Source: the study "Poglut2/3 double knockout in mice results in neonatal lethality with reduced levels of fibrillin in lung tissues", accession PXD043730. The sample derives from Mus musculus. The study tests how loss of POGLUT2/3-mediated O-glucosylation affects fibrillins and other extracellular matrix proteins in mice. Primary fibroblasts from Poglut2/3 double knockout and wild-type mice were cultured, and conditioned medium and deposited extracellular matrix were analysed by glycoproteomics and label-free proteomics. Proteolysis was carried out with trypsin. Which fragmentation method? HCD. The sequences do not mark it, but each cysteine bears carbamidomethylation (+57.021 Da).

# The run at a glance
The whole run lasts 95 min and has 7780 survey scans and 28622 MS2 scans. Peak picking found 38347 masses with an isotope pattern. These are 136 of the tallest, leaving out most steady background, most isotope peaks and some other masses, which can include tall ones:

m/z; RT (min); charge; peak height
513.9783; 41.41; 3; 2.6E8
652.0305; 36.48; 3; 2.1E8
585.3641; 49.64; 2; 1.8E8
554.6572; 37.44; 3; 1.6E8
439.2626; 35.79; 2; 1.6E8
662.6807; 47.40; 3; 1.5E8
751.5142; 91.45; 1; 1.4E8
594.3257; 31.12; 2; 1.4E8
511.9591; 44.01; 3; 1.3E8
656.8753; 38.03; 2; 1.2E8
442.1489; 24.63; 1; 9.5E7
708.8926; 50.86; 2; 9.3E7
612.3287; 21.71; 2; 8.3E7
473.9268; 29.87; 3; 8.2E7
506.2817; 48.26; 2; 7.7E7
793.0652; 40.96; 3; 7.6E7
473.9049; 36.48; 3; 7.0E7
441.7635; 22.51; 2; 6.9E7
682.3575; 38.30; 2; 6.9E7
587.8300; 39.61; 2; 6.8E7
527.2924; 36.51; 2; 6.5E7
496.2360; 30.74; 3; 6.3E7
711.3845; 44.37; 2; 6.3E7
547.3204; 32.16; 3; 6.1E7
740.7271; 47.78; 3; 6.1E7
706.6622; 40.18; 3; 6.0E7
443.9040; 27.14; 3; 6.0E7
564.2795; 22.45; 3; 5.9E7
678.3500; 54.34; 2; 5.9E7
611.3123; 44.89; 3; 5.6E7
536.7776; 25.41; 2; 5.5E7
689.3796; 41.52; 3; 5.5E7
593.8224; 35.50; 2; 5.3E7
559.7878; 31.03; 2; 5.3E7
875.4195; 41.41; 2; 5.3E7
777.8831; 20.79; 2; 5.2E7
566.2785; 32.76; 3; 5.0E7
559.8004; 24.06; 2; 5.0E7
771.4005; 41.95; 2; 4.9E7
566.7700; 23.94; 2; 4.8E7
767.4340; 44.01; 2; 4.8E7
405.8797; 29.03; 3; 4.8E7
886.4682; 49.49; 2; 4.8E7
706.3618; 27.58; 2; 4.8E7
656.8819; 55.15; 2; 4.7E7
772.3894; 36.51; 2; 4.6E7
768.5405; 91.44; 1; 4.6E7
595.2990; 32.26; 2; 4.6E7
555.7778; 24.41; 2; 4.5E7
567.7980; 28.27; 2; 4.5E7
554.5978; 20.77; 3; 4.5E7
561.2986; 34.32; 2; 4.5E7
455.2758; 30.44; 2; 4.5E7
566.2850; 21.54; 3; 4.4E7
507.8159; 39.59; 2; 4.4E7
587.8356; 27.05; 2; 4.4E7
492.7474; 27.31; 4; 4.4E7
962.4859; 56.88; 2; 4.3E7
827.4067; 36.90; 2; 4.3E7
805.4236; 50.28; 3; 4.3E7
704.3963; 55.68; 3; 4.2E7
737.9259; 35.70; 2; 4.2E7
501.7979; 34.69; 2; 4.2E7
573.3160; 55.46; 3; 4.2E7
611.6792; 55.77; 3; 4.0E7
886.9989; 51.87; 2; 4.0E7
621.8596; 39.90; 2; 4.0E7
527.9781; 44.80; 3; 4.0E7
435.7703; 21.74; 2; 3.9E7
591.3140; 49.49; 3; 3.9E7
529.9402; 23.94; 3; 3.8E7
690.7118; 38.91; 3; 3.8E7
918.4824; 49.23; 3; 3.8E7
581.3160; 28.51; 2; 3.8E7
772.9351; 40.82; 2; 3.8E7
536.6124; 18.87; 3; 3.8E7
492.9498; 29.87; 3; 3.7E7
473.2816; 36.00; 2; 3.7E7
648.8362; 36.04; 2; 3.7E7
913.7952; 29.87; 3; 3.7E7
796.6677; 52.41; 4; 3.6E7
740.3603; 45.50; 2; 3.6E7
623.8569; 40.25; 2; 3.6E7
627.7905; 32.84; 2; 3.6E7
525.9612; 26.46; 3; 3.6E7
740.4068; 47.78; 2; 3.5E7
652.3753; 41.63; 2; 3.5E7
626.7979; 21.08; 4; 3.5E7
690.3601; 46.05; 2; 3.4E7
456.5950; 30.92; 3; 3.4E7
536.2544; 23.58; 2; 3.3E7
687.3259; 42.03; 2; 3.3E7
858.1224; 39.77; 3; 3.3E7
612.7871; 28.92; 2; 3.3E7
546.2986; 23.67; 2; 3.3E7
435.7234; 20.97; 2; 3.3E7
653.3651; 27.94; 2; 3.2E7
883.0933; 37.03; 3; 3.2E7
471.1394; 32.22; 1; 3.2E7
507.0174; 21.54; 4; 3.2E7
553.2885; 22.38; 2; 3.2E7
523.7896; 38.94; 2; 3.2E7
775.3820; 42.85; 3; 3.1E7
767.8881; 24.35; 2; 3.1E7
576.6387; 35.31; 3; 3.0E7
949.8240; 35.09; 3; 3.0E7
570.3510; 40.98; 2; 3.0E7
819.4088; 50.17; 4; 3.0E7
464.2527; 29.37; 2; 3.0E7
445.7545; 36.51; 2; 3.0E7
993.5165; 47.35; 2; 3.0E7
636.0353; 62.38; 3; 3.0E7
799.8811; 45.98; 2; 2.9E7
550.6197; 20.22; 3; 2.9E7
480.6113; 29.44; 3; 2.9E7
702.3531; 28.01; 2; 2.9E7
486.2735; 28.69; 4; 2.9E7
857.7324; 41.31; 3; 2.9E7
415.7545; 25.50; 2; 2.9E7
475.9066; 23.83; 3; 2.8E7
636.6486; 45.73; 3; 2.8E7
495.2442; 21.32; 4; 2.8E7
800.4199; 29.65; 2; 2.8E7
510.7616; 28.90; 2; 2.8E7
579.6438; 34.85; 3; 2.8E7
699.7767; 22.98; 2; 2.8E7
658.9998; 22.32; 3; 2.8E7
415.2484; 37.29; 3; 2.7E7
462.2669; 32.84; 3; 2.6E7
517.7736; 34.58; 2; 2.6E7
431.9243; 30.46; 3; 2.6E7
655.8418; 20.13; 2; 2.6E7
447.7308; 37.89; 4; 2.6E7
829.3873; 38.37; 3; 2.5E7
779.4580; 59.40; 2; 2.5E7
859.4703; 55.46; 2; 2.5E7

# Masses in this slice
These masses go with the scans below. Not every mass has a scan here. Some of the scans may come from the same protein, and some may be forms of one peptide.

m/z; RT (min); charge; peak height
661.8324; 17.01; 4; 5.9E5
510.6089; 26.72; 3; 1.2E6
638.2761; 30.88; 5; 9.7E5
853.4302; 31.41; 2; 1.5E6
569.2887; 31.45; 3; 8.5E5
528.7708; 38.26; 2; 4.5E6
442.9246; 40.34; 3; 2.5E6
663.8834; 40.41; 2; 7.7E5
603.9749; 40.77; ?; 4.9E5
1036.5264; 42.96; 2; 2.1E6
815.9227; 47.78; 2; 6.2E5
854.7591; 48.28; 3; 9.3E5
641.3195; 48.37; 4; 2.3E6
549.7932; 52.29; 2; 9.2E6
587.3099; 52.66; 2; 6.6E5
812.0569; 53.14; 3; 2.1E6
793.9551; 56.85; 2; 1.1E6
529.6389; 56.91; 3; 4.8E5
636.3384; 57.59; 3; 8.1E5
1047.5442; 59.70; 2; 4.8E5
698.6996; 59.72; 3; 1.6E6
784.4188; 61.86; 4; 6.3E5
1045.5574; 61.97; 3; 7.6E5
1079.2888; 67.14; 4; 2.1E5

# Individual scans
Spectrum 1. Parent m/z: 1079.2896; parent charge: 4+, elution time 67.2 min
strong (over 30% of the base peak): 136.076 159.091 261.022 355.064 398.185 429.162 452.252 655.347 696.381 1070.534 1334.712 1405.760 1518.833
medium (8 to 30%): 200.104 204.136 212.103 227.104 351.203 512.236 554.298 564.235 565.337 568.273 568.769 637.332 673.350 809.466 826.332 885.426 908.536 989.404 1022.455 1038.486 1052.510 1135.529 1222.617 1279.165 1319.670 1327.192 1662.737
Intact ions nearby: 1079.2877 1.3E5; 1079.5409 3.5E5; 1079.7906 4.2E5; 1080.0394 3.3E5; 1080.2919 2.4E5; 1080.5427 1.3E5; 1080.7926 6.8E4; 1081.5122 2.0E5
Hits:
- AQGTLTTPNWPESDYPPGISCSWHIIAPSNQVIMLTFGK (confidence 0.90)
Protein: Procollagen C-endopeptidase enhancer 1 (Pcolce, Q61398)
Ion assignments: 136.076 -> imm(Y) | 1334.712 -> y12 | 429.162 -> int(PESD) | 452.252 -> y4 | 1405.760 -> y13 | 1518.833 -> y14 | 655.347 -> b7-H2O | 696.381 -> y6 | 1070.534 -> b10 | 159.091 -> imm(W) | 398.185 -> int(PNW) | 1319.670 -> y35+++ | 1327.192 -> y24++ | 554.298 -> b6-H2O | 212.103 -> int(PN) | 809.466 -> y7 | 227.104 -> int(PE) | 1052.510 -> b10-H2O | 673.350 -> b7 | 204.136 -> y2 | 351.203 -> y3 | 908.536 -> y8 | 200.104 -> b2 | 565.337 -> y5

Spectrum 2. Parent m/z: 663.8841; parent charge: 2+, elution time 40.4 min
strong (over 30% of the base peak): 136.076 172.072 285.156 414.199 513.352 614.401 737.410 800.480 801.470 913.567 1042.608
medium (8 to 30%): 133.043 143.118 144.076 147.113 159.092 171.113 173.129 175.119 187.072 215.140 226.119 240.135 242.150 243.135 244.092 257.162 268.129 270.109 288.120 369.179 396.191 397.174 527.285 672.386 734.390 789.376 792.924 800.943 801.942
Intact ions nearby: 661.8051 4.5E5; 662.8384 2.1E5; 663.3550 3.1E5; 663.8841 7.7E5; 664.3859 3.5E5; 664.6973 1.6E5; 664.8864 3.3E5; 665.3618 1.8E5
Hits:
- NGLELWTPLRK (confidence 0.99)
Protein: Vitamin K-dependent protein S (Pros1, Q08761)
Ion assignments: 800.480 -> y6 | 285.156 -> b3 | 1042.608 -> y8 | 513.352 -> y4 | 913.567 -> y7 | 172.072 -> b2 | 614.401 -> y5 | 414.199 -> b4 | 143.118 -> int(GL-CO) | 268.129 -> b3-NH3 | 397.174 -> b4-NH3 | 257.162 -> a3 | 171.113 -> int(GL) | 396.191 -> b4-H2O | 527.285 -> b5 | 215.140 -> int(LE-CO) | 144.076 -> a2 | 147.113 -> y1 | 159.092 -> imm(W) | 243.135 -> int(LE)

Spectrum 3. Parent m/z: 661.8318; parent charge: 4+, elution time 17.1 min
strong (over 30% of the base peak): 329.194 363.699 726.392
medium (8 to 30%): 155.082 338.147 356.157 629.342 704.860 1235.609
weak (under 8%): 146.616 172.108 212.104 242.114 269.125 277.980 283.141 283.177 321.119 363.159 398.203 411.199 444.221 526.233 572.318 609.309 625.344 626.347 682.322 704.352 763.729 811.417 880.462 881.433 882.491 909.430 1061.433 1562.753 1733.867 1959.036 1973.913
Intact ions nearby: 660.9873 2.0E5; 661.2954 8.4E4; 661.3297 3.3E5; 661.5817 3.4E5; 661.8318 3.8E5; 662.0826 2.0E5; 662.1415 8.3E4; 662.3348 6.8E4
Hits: no peptide assigned

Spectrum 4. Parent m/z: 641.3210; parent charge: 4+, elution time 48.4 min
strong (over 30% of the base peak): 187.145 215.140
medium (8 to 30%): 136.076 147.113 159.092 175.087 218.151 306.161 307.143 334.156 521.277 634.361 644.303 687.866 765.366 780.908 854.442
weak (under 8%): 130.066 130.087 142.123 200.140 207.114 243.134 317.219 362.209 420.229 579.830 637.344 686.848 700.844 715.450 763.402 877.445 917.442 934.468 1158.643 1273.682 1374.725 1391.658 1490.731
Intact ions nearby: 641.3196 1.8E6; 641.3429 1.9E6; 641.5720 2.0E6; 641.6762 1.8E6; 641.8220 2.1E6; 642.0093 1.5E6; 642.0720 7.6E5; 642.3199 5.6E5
Hits:
- KAYWQVHMDQLEVGNELTLCK (confidence 0.99)
Protein: Cathepsin D (Ctsd, P18242)
Ion assignments: 521.277 -> y4 | 307.143 -> y2 | 644.303 -> b10++ | 147.113 -> y1 | 159.092 -> imm(W) | 634.361 -> y5 | 765.366 -> b12++ | 136.076 -> imm(Y) | 420.229 -> y3 | 934.468 -> y8 | 130.087 -> y1-NH3 | 700.844 -> b11++ | 763.402 -> y6 | 917.442 -> y8-NH3 | 877.445 -> y7 | 200.140 -> b2
Probably mixed in: TIFWTDSQLDRIEVAK, 3+, precursor 641.34. Ions: 215.140 -> b2 | 218.151 -> y2 | 317.219 -> y3 | 362.209 -> b3 | 715.450 -> y6 | 1158.643 -> y10 | 1273.682 -> y11 | 1374.725 -> y12

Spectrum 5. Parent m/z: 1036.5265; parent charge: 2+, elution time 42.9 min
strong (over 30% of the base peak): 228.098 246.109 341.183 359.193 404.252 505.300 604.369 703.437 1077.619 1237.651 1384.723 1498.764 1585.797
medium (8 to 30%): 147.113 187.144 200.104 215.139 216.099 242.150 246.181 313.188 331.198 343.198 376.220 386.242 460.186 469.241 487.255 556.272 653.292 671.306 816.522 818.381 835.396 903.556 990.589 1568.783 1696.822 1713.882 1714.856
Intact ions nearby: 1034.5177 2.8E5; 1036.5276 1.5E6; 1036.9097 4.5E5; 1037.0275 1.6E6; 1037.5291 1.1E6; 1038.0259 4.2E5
Hits:
- SGTLQSNFCSSSLVVTGTVK (confidence 0.99)
Protein: Procollagen C-endopeptidase enhancer 1 (Pcolce, Q61398)
Ion assignments: 505.300 -> y5 | 246.109 -> b3 | 604.369 -> y6 | 1237.651 -> y12 | 1585.797 -> y15 | 341.183 -> b4-H2O | 1077.619 -> y11 | 1384.723 -> y13 | 228.098 -> b3-H2O | 703.437 -> y7 | 404.252 -> y4 | 1498.764 -> y14 | 359.193 -> b4 | 990.589 -> y10 | 242.150 -> int(LQ) | 331.198 -> a4 | 903.556 -> y9 | 469.241 -> b5-H2O | 816.522 -> y8 | 147.113 -> y1 | 487.255 -> b5 | 246.181 -> y2 | 1696.822 -> y16-NH3 | 216.099 -> int(QS) | 835.396 -> b8 | 187.144 -> int(TL-CO) | 215.139 -> int(TL) | 671.306 -> b7-NH3 | 556.272 -> b6-H2O | 386.242 -> y4-H2O | 343.198 -> int(TLQ)

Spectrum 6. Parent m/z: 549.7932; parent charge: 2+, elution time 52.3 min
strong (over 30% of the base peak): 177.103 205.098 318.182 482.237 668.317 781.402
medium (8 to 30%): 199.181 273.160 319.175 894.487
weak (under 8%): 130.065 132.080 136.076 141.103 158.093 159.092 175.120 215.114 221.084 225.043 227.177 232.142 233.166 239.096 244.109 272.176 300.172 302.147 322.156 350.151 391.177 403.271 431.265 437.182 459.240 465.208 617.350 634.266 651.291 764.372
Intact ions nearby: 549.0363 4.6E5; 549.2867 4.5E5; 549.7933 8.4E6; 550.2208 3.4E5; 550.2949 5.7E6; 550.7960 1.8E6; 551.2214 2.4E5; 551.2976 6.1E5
Hits:
- GFLLWYSGR (confidence 0.99)
Protein: Procollagen C-endopeptidase enhancer 1 (Pcolce, Q61398)
Ion assignments: 668.317 -> y5 | 781.402 -> y6 | 482.237 -> y4 | 205.098 -> b2 | 177.103 -> a2 | 318.182 -> b3 | 894.487 -> y7 | 319.175 -> y3 | 199.181 -> int(LL-CO) | 175.120 -> y1 | 159.092 -> imm(W) | 300.172 -> b3-H2O | 302.147 -> y3-NH3 | 465.208 -> y4-NH3 | 158.093 -> y1-NH3 | 232.142 -> y2 | 651.291 -> y5-NH3 | 322.156 -> int(WY-CO) | 227.177 -> int(LL) | 617.350 -> b5 | 350.151 -> int(WY) | 431.265 -> b4 | 136.076 -> imm(Y) | 215.114 -> y2-NH3 | 403.271 -> a4 | 764.372 -> y6-NH3 | 437.182 -> int(WYS)

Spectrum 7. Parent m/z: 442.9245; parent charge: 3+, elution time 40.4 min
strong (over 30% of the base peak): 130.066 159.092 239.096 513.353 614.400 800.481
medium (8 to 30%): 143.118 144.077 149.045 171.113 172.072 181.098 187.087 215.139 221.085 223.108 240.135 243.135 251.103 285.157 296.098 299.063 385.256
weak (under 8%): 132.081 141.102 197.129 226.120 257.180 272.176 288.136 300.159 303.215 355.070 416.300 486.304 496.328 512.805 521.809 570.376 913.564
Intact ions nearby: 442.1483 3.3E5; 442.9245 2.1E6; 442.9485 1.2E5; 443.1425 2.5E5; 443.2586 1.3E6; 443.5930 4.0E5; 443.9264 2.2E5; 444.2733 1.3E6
Same neutral mass as scan 2, at another charge and at about the same time. Recurring here: that scan's b2, b3, y4, y5, y6 and y7.
Hits:
- NGLELWTPLRK (confidence 0.99)
Protein: Vitamin K-dependent protein S (Pros1, Q08761)
Ion assignments: 513.353 -> y4 | 614.400 -> y5 | 159.092 -> imm(W) | 800.481 -> y6 | 215.139 -> int(LE-CO) | 143.118 -> int(GL-CO) | 172.072 -> b2 | 171.113 -> int(GL) | 243.135 -> int(LE) | 144.077 -> a2 | 285.157 -> b3 | 913.564 -> y7 | 257.180 -> y4++ | 416.300 -> y3 | 300.159 -> int(GLE) | 496.328 -> y4-NH3 | 512.805 -> y8-H2O++ | 303.215 -> y2 | 288.136 -> int(WT) | 521.809 -> y8++

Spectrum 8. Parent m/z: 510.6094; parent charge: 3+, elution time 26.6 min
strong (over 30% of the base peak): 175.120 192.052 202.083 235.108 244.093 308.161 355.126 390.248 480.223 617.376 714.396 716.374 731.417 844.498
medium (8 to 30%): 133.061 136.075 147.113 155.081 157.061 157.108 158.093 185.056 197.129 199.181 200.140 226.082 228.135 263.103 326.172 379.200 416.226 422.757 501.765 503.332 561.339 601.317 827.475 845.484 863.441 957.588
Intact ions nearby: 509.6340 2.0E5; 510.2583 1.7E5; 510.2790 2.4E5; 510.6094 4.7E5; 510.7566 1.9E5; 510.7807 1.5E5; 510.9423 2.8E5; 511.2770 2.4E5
Hits:
- SNQDQILNNLSKR (confidence 0.99)
Protein: Procollagen C-endopeptidase enhancer 1 (Pcolce, Q61398)
Ion assignments: 175.120 -> y1 | 844.498 -> y7 | 731.417 -> y6 | 244.093 -> int(QD) | 714.396 -> y6-NH3 | 390.248 -> y3 | 202.083 -> b2 | 617.376 -> y5 | 185.056 -> b2-NH3 | 158.093 -> y1-NH3 | 503.332 -> y4 | 957.588 -> y8 | 157.108 -> y1-H2O | 228.135 -> int(LN) | 827.475 -> y7-NH3 | 422.757 -> y7++ | 200.140 -> int(LN-CO)

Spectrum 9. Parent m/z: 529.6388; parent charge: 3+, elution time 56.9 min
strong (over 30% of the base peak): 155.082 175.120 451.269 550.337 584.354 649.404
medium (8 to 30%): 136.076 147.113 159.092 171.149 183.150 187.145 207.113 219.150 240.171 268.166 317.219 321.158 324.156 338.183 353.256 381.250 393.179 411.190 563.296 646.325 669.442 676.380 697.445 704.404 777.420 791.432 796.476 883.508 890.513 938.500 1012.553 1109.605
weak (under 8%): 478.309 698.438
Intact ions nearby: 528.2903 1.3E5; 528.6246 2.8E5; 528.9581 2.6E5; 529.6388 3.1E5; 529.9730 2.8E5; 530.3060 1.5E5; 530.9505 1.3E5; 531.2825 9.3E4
Hits:
- GPILPPESFVVLYR (confidence 0.99)
Protein: Procollagen C-endopeptidase enhancer 1 (Pcolce, Q61398)
Ion assignments: 550.337 -> y4 | 649.404 -> y5 | 451.269 -> y3 | 155.082 -> b2 | 175.120 -> y1 | 338.183 -> y2 | 268.166 -> b3 | 324.156 -> int(PPE) | 883.508 -> y7 | 321.158 -> y2-NH3 | 411.190 -> int(PPES) | 353.256 -> a4 | 381.250 -> b4 | 938.500 -> b9 | 136.076 -> imm(Y) | 791.432 -> b8 | 796.476 -> y6 | 1012.553 -> y8 | 240.171 -> a3 | 704.404 -> b7 | 1109.605 -> y9 | 478.309 -> b5

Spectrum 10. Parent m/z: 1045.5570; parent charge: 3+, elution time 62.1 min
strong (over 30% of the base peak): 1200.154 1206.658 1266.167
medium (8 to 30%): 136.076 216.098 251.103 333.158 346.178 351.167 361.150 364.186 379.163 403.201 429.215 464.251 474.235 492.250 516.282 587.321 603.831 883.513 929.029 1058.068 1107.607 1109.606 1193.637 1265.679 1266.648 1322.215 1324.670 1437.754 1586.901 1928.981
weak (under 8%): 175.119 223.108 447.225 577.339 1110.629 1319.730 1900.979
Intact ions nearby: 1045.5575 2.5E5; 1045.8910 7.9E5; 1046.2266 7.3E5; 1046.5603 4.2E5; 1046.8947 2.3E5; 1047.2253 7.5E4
Compared with scan 9, this peptide measures about 1547.75 Da heavier. Recurring here: that scan's y1, y7 and y9. Shifted by that mass: scan 9's b4 to 1928.981 (b18 here).
Hits:
- GASYLLMGQVEENRGPILPPESFVVLYR (confidence 0.99)
Protein: Procollagen C-endopeptidase enhancer 1 (Pcolce, Q61398)
Ion assignments: 1206.658 -> y10 | 1200.154 -> y21++ | 1265.679 -> y22++ | 136.076 -> imm(Y) | 603.831 -> y10++ | 1109.606 -> y9 | 1322.215 -> y23++ | 492.250 -> b5 | 361.150 -> b4-H2O | 464.251 -> a5 | 474.235 -> b5-H2O | 364.186 -> int(SYL) | 1107.607 -> y19++ | 1928.981 -> b18 | 216.098 -> b3 | 587.321 -> b6-H2O | 379.163 -> b4 | 1058.068 -> y18++ | 351.167 -> a4 | 346.178 -> int(SYL-H2O) | 1586.901 -> y14 | 251.103 -> int(SY) | 929.029 -> y16++ | 883.513 -> y7 | 175.119 -> y1 | 223.108 -> int(SY-CO) | 1319.730 -> y11

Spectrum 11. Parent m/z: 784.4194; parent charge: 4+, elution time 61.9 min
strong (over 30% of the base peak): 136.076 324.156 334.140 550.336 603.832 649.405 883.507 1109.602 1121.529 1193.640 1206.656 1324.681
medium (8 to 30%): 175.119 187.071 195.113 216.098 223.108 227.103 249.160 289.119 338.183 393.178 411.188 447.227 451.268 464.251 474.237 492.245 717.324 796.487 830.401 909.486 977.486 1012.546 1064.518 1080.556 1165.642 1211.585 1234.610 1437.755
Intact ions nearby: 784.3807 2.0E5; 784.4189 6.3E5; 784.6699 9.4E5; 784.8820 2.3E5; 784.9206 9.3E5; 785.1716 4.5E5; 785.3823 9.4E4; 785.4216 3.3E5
Same neutral mass as scan 10, in a different charge state and at about the same time. The peaks in common include that scan's b3, b5, y1, y7, y9, y10 and y10++.
Hits:
- GASYLLMGQVEENRGPILPPESFVVLYR (confidence 0.90)
Protein: Procollagen C-endopeptidase enhancer 1 (Pcolce, Q61398)
Ion assignments: 550.336 -> y4 | 1109.602 -> y9 | 603.832 -> y10++ | 649.405 -> y5 | 1206.656 -> y10 | 883.507 -> y7 | 136.076 -> imm(Y) | 324.156 -> int(PPE) | 1012.546 -> y8 | 451.268 -> y3 | 338.183 -> y2 | 492.245 -> b5 | 175.119 -> y1 | 1234.610 -> b23-H2O++ | 227.103 -> int(PE) | 195.113 -> int(PP) | 411.188 -> int(PPES) | 464.251 -> a5 | 216.098 -> b3 | 474.237 -> b5-H2O
Probably mixed in: DAFLGSFLYEYSR, 2+, precursor 784.38. Ions: 187.071 -> b2 | 334.140 -> b3 | 447.227 -> b4 | 717.324 -> y5 | 830.401 -> y6 | 1121.529 -> y9

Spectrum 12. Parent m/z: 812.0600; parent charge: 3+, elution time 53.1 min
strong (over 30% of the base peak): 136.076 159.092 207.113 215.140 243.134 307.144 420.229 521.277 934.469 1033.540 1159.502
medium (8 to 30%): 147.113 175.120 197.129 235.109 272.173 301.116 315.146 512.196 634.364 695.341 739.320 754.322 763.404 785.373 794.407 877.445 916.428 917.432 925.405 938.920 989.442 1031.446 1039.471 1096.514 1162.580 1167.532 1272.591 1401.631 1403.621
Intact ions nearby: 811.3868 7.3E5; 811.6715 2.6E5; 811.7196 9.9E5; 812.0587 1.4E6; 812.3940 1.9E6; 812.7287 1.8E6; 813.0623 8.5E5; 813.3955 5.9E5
Compared with scan 4, the neutral mass is about 128.10 Da lighter. Shared peaks include scan 4's y1, y2, y3, y4, y5, y6, y7 and y8.
Hits:
- AYWQVHMDQLEVGNELTLCK (confidence 0.99)
Protein: Cathepsin D (Ctsd, P18242)
Ion assignments: 934.469 -> y8 | 136.076 -> imm(Y) | 159.092 -> imm(W) | 307.144 -> y2 | 207.113 -> a2 | 521.277 -> y4 | 215.140 -> int(LT) | 1033.540 -> y9 | 1159.502 -> b9 | 243.134 -> int(LE) | 420.229 -> y3 | 634.364 -> y5 | 1401.631 -> b11 | 1162.580 -> y10 | 877.445 -> y7 | 1031.446 -> b8 | 1272.591 -> b10 | 235.109 -> b2 | 315.146 -> int(WQ) | 785.373 -> b6 | 763.404 -> y6 | 197.129 -> int(LT-H2O) | 147.113 -> y1 | 301.116 -> int(GNE) | 512.196 -> int(HMDQ)

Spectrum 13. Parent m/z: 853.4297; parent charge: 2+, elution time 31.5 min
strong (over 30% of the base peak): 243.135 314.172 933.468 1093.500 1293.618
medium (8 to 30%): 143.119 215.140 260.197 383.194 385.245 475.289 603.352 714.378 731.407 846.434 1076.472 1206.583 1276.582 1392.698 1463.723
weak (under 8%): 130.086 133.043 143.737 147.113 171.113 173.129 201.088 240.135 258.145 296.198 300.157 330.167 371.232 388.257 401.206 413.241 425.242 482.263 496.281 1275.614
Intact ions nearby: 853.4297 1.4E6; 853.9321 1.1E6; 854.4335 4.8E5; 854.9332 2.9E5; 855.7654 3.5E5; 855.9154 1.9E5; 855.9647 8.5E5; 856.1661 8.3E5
Hits:
- LEAVSLCSDQQSQLK (confidence 0.99)
Protein: Vitamin K-dependent protein S (Pros1, Q08761)
Ion assignments: 314.172 -> b3 | 243.135 -> b2 | 1293.618 -> y11 | 1093.500 -> y9 | 933.468 -> y8 | 1206.583 -> y10 | 215.140 -> a2 | 475.289 -> y4 | 385.245 -> a4 | 731.407 -> y6 | 846.434 -> y7 | 143.119 -> int(AV-CO) | 603.352 -> y5 | 714.378 -> y6-NH3 | 260.197 -> y2 | 1276.582 -> y11-NH3 | 1463.723 -> y13 | 1076.472 -> y9-NH3 | 413.241 -> b4 | 147.113 -> y1 | 258.145 -> int(AVS) | 371.232 -> y3-NH3 | 388.257 -> y3 | 171.113 -> int(AV) | 240.135 -> int(AVS-H2O) | 300.157 -> int(EAV) | 201.088 -> int(EA) | 482.263 -> b5-H2O | 130.086 -> y1-NH3 | 1275.614 -> y11-H2O | 133.043 -> imm(C(cam))

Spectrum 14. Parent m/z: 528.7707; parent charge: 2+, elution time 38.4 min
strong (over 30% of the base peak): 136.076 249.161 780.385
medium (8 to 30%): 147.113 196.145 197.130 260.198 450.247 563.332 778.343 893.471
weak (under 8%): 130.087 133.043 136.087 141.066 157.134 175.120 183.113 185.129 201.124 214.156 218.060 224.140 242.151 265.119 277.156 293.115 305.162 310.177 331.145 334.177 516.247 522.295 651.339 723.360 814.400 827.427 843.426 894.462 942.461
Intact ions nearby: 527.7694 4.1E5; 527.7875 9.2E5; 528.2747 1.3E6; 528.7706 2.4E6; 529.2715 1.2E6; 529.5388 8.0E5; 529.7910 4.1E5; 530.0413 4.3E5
Hits:
- YLGCLGAFR (confidence 0.99)
Protein: Vitamin K-dependent protein S (Pros1, Q08761)
Ion assignments: 136.076 -> imm(Y) | 780.385 -> y7 | 249.161 -> a2 | 450.247 -> y4 | 563.332 -> y5 | 893.471 -> y8 | 277.156 -> b2 | 175.120 -> y1 | 723.360 -> y6 | 133.043 -> imm(C(cam)) | 242.151 -> int(LGA) | 334.177 -> b3 | 218.060 -> int(GC) | 331.145 -> int(LGC) | 305.162 -> y2-NH3

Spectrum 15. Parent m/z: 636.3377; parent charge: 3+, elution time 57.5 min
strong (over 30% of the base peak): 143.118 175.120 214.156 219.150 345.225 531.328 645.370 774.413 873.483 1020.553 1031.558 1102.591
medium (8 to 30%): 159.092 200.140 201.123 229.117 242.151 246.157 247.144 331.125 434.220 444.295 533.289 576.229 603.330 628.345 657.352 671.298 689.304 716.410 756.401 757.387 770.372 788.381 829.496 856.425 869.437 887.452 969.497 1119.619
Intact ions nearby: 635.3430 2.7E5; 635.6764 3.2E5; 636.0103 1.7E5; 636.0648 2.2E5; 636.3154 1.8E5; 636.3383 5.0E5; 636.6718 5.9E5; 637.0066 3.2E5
Hits:
- SGTSQDIVVFVENSVVAR (confidence 0.99)
Protein: Vitamin K-dependent protein S (Pros1, Q08761)
Ion assignments: 774.413 -> y7 | 645.370 -> y6 | 873.483 -> y8 | 1020.553 -> y9 | 175.120 -> y1 | 219.150 -> int(VF-CO) | 531.328 -> y5 | 1102.591 -> y10-NH3 | 345.225 -> y3 | 444.295 -> y4 | 788.381 -> b8 | 770.372 -> b8-H2O | 247.144 -> int(VF) | 757.387 -> y7-NH3 | 887.452 -> b9 | 229.117 -> int(DI) | 246.157 -> y2 | 1119.619 -> y10 | 576.229 -> b6 | 756.401 -> y7-H2O | 201.123 -> int(DI-CO) | 671.298 -> b7-H2O | 869.437 -> b9-H2O | 331.125 -> int(SQD) | 628.345 -> y6-NH3

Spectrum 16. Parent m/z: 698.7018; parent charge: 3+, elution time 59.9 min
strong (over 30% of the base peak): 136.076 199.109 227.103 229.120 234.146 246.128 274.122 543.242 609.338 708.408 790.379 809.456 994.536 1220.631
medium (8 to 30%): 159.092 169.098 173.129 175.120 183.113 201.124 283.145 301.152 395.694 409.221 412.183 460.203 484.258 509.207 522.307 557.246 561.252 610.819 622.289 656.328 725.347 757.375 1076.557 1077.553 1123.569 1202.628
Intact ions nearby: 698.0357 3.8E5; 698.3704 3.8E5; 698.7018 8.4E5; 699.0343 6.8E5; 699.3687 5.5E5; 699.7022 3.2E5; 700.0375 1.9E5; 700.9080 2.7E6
Hits:
- CIWTITVPEGQTVSLSFR (confidence 0.99)
Protein: Procollagen C-endopeptidase enhancer 1 (Pcolce, Q61398)
Ion assignments: 609.338 -> y5 | 246.128 -> a2 | 809.456 -> y7 | 1220.631 -> y11 | 994.536 -> y9 | 708.408 -> y6 | 227.103 -> int(PE) | 274.122 -> b2 | 199.109 -> int(PE-CO) | 543.242 -> b4-H2O | 1123.569 -> y10 | 409.221 -> y3 | 201.124 -> int(TV) | 610.819 -> y11++ | 183.113 -> int(TV-H2O) | 757.375 -> b6-H2O | 412.183 -> int(PEGQ) | 460.203 -> b3 | 561.252 -> b4 | 173.129 -> int(TV-CO) | 656.328 -> b5-H2O | 1202.628 -> y11-H2O | 522.307 -> y4 | 159.092 -> imm(W) | 175.120 -> y1

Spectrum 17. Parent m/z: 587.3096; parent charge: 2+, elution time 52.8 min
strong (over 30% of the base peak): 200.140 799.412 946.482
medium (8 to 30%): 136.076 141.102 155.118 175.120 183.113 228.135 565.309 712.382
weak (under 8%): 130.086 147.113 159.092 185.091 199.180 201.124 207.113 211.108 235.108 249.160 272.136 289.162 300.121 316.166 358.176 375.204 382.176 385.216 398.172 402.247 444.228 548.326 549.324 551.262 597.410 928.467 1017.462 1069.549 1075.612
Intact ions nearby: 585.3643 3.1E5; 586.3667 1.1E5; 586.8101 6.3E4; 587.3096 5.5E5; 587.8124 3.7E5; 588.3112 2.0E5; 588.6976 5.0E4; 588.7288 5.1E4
Hits:
- NIFSFYLNR (confidence 0.99)
Protein: Cathepsin D (Ctsd, P18242)
Ion assignments: 200.140 -> a2 | 946.482 -> y7 | 799.412 -> y6 | 228.135 -> b2 | 175.120 -> y1 | 712.382 -> y5 | 136.076 -> imm(Y) | 565.309 -> y4 | 375.204 -> b3 | 928.467 -> y7-H2O | 402.247 -> y3 | 272.136 -> y2-NH3 | 207.113 -> int(FS-CO) | 235.108 -> int(FS) | 289.162 -> y2 | 398.172 -> int(SFY) | 385.216 -> y3-NH3 | 444.228 -> b4-H2O | 382.176 -> int(FSF) | 211.108 -> b2-NH3 | 358.176 -> b3-NH3

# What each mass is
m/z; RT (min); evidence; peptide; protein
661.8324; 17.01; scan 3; not assigned; -
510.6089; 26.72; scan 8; SNQDQILNNLSKR; Pcolce
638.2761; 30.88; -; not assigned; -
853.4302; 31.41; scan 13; LEAVSLCSDQQSQLK; Pros1
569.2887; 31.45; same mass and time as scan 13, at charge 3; LEAVSLCSDQQSQLK; Pros1
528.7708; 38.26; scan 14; YLGCLGAFR; Pros1
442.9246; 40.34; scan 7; NGLELWTPLRK; Pros1
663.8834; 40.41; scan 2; NGLELWTPLRK; Pros1
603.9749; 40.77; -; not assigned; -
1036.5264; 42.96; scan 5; SGTLQSNFCSSSLVVTGTVK; Pcolce
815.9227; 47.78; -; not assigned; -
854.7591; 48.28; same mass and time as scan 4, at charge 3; KAYWQVHMDQLEVGNELTLCK; Ctsd
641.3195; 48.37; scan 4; KAYWQVHMDQLEVGNELTLCK; Ctsd
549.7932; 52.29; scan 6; GFLLWYSGR; Pcolce
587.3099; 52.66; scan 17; NIFSFYLNR; Ctsd
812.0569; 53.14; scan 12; AYWQVHMDQLEVGNELTLCK; Ctsd
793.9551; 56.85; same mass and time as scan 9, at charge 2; GPILPPESFVVLYR; Pcolce
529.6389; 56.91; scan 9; GPILPPESFVVLYR; Pcolce
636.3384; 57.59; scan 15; SGTSQDIVVFVENSVVAR; Pros1
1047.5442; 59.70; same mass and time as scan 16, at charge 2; CIWTITVPEGQTVSLSFR; Pcolce
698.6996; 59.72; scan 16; CIWTITVPEGQTVSLSFR; Pcolce
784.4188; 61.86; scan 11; GASYLLMGQVEENRGPILPPESFVVLYR; Pcolce
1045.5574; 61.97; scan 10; GASYLLMGQVEENRGPILPPESFVVLYR; Pcolce
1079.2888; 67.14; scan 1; AQGTLTTPNWPESDYPPGISCSWHIIAPSNQVIMLTFGK; Pcolce

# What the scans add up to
- Scans 1, 5, 6, 8, 9, 10, 11 and 16: 7 peptides of Procollagen C-endopeptidase enhancer 1 (Pcolce, Q61398). These scans cover residues 62-79, 140-148, 165-203, 348-367 and 418-458 of its 468 residues.
- Scans 2, 7, 13, 14 and 15: 4 peptides of Vitamin K-dependent protein S (Pros1, Q08761). These scans cover residues 85-93, 543-575 and 581-591 of its 675 residues.
- Scans 4, 12 and 17: 3 peptides of Cathepsin D (Ctsd, P18242). These scans cover residues 225-233 and 265-285 of its 410 residues.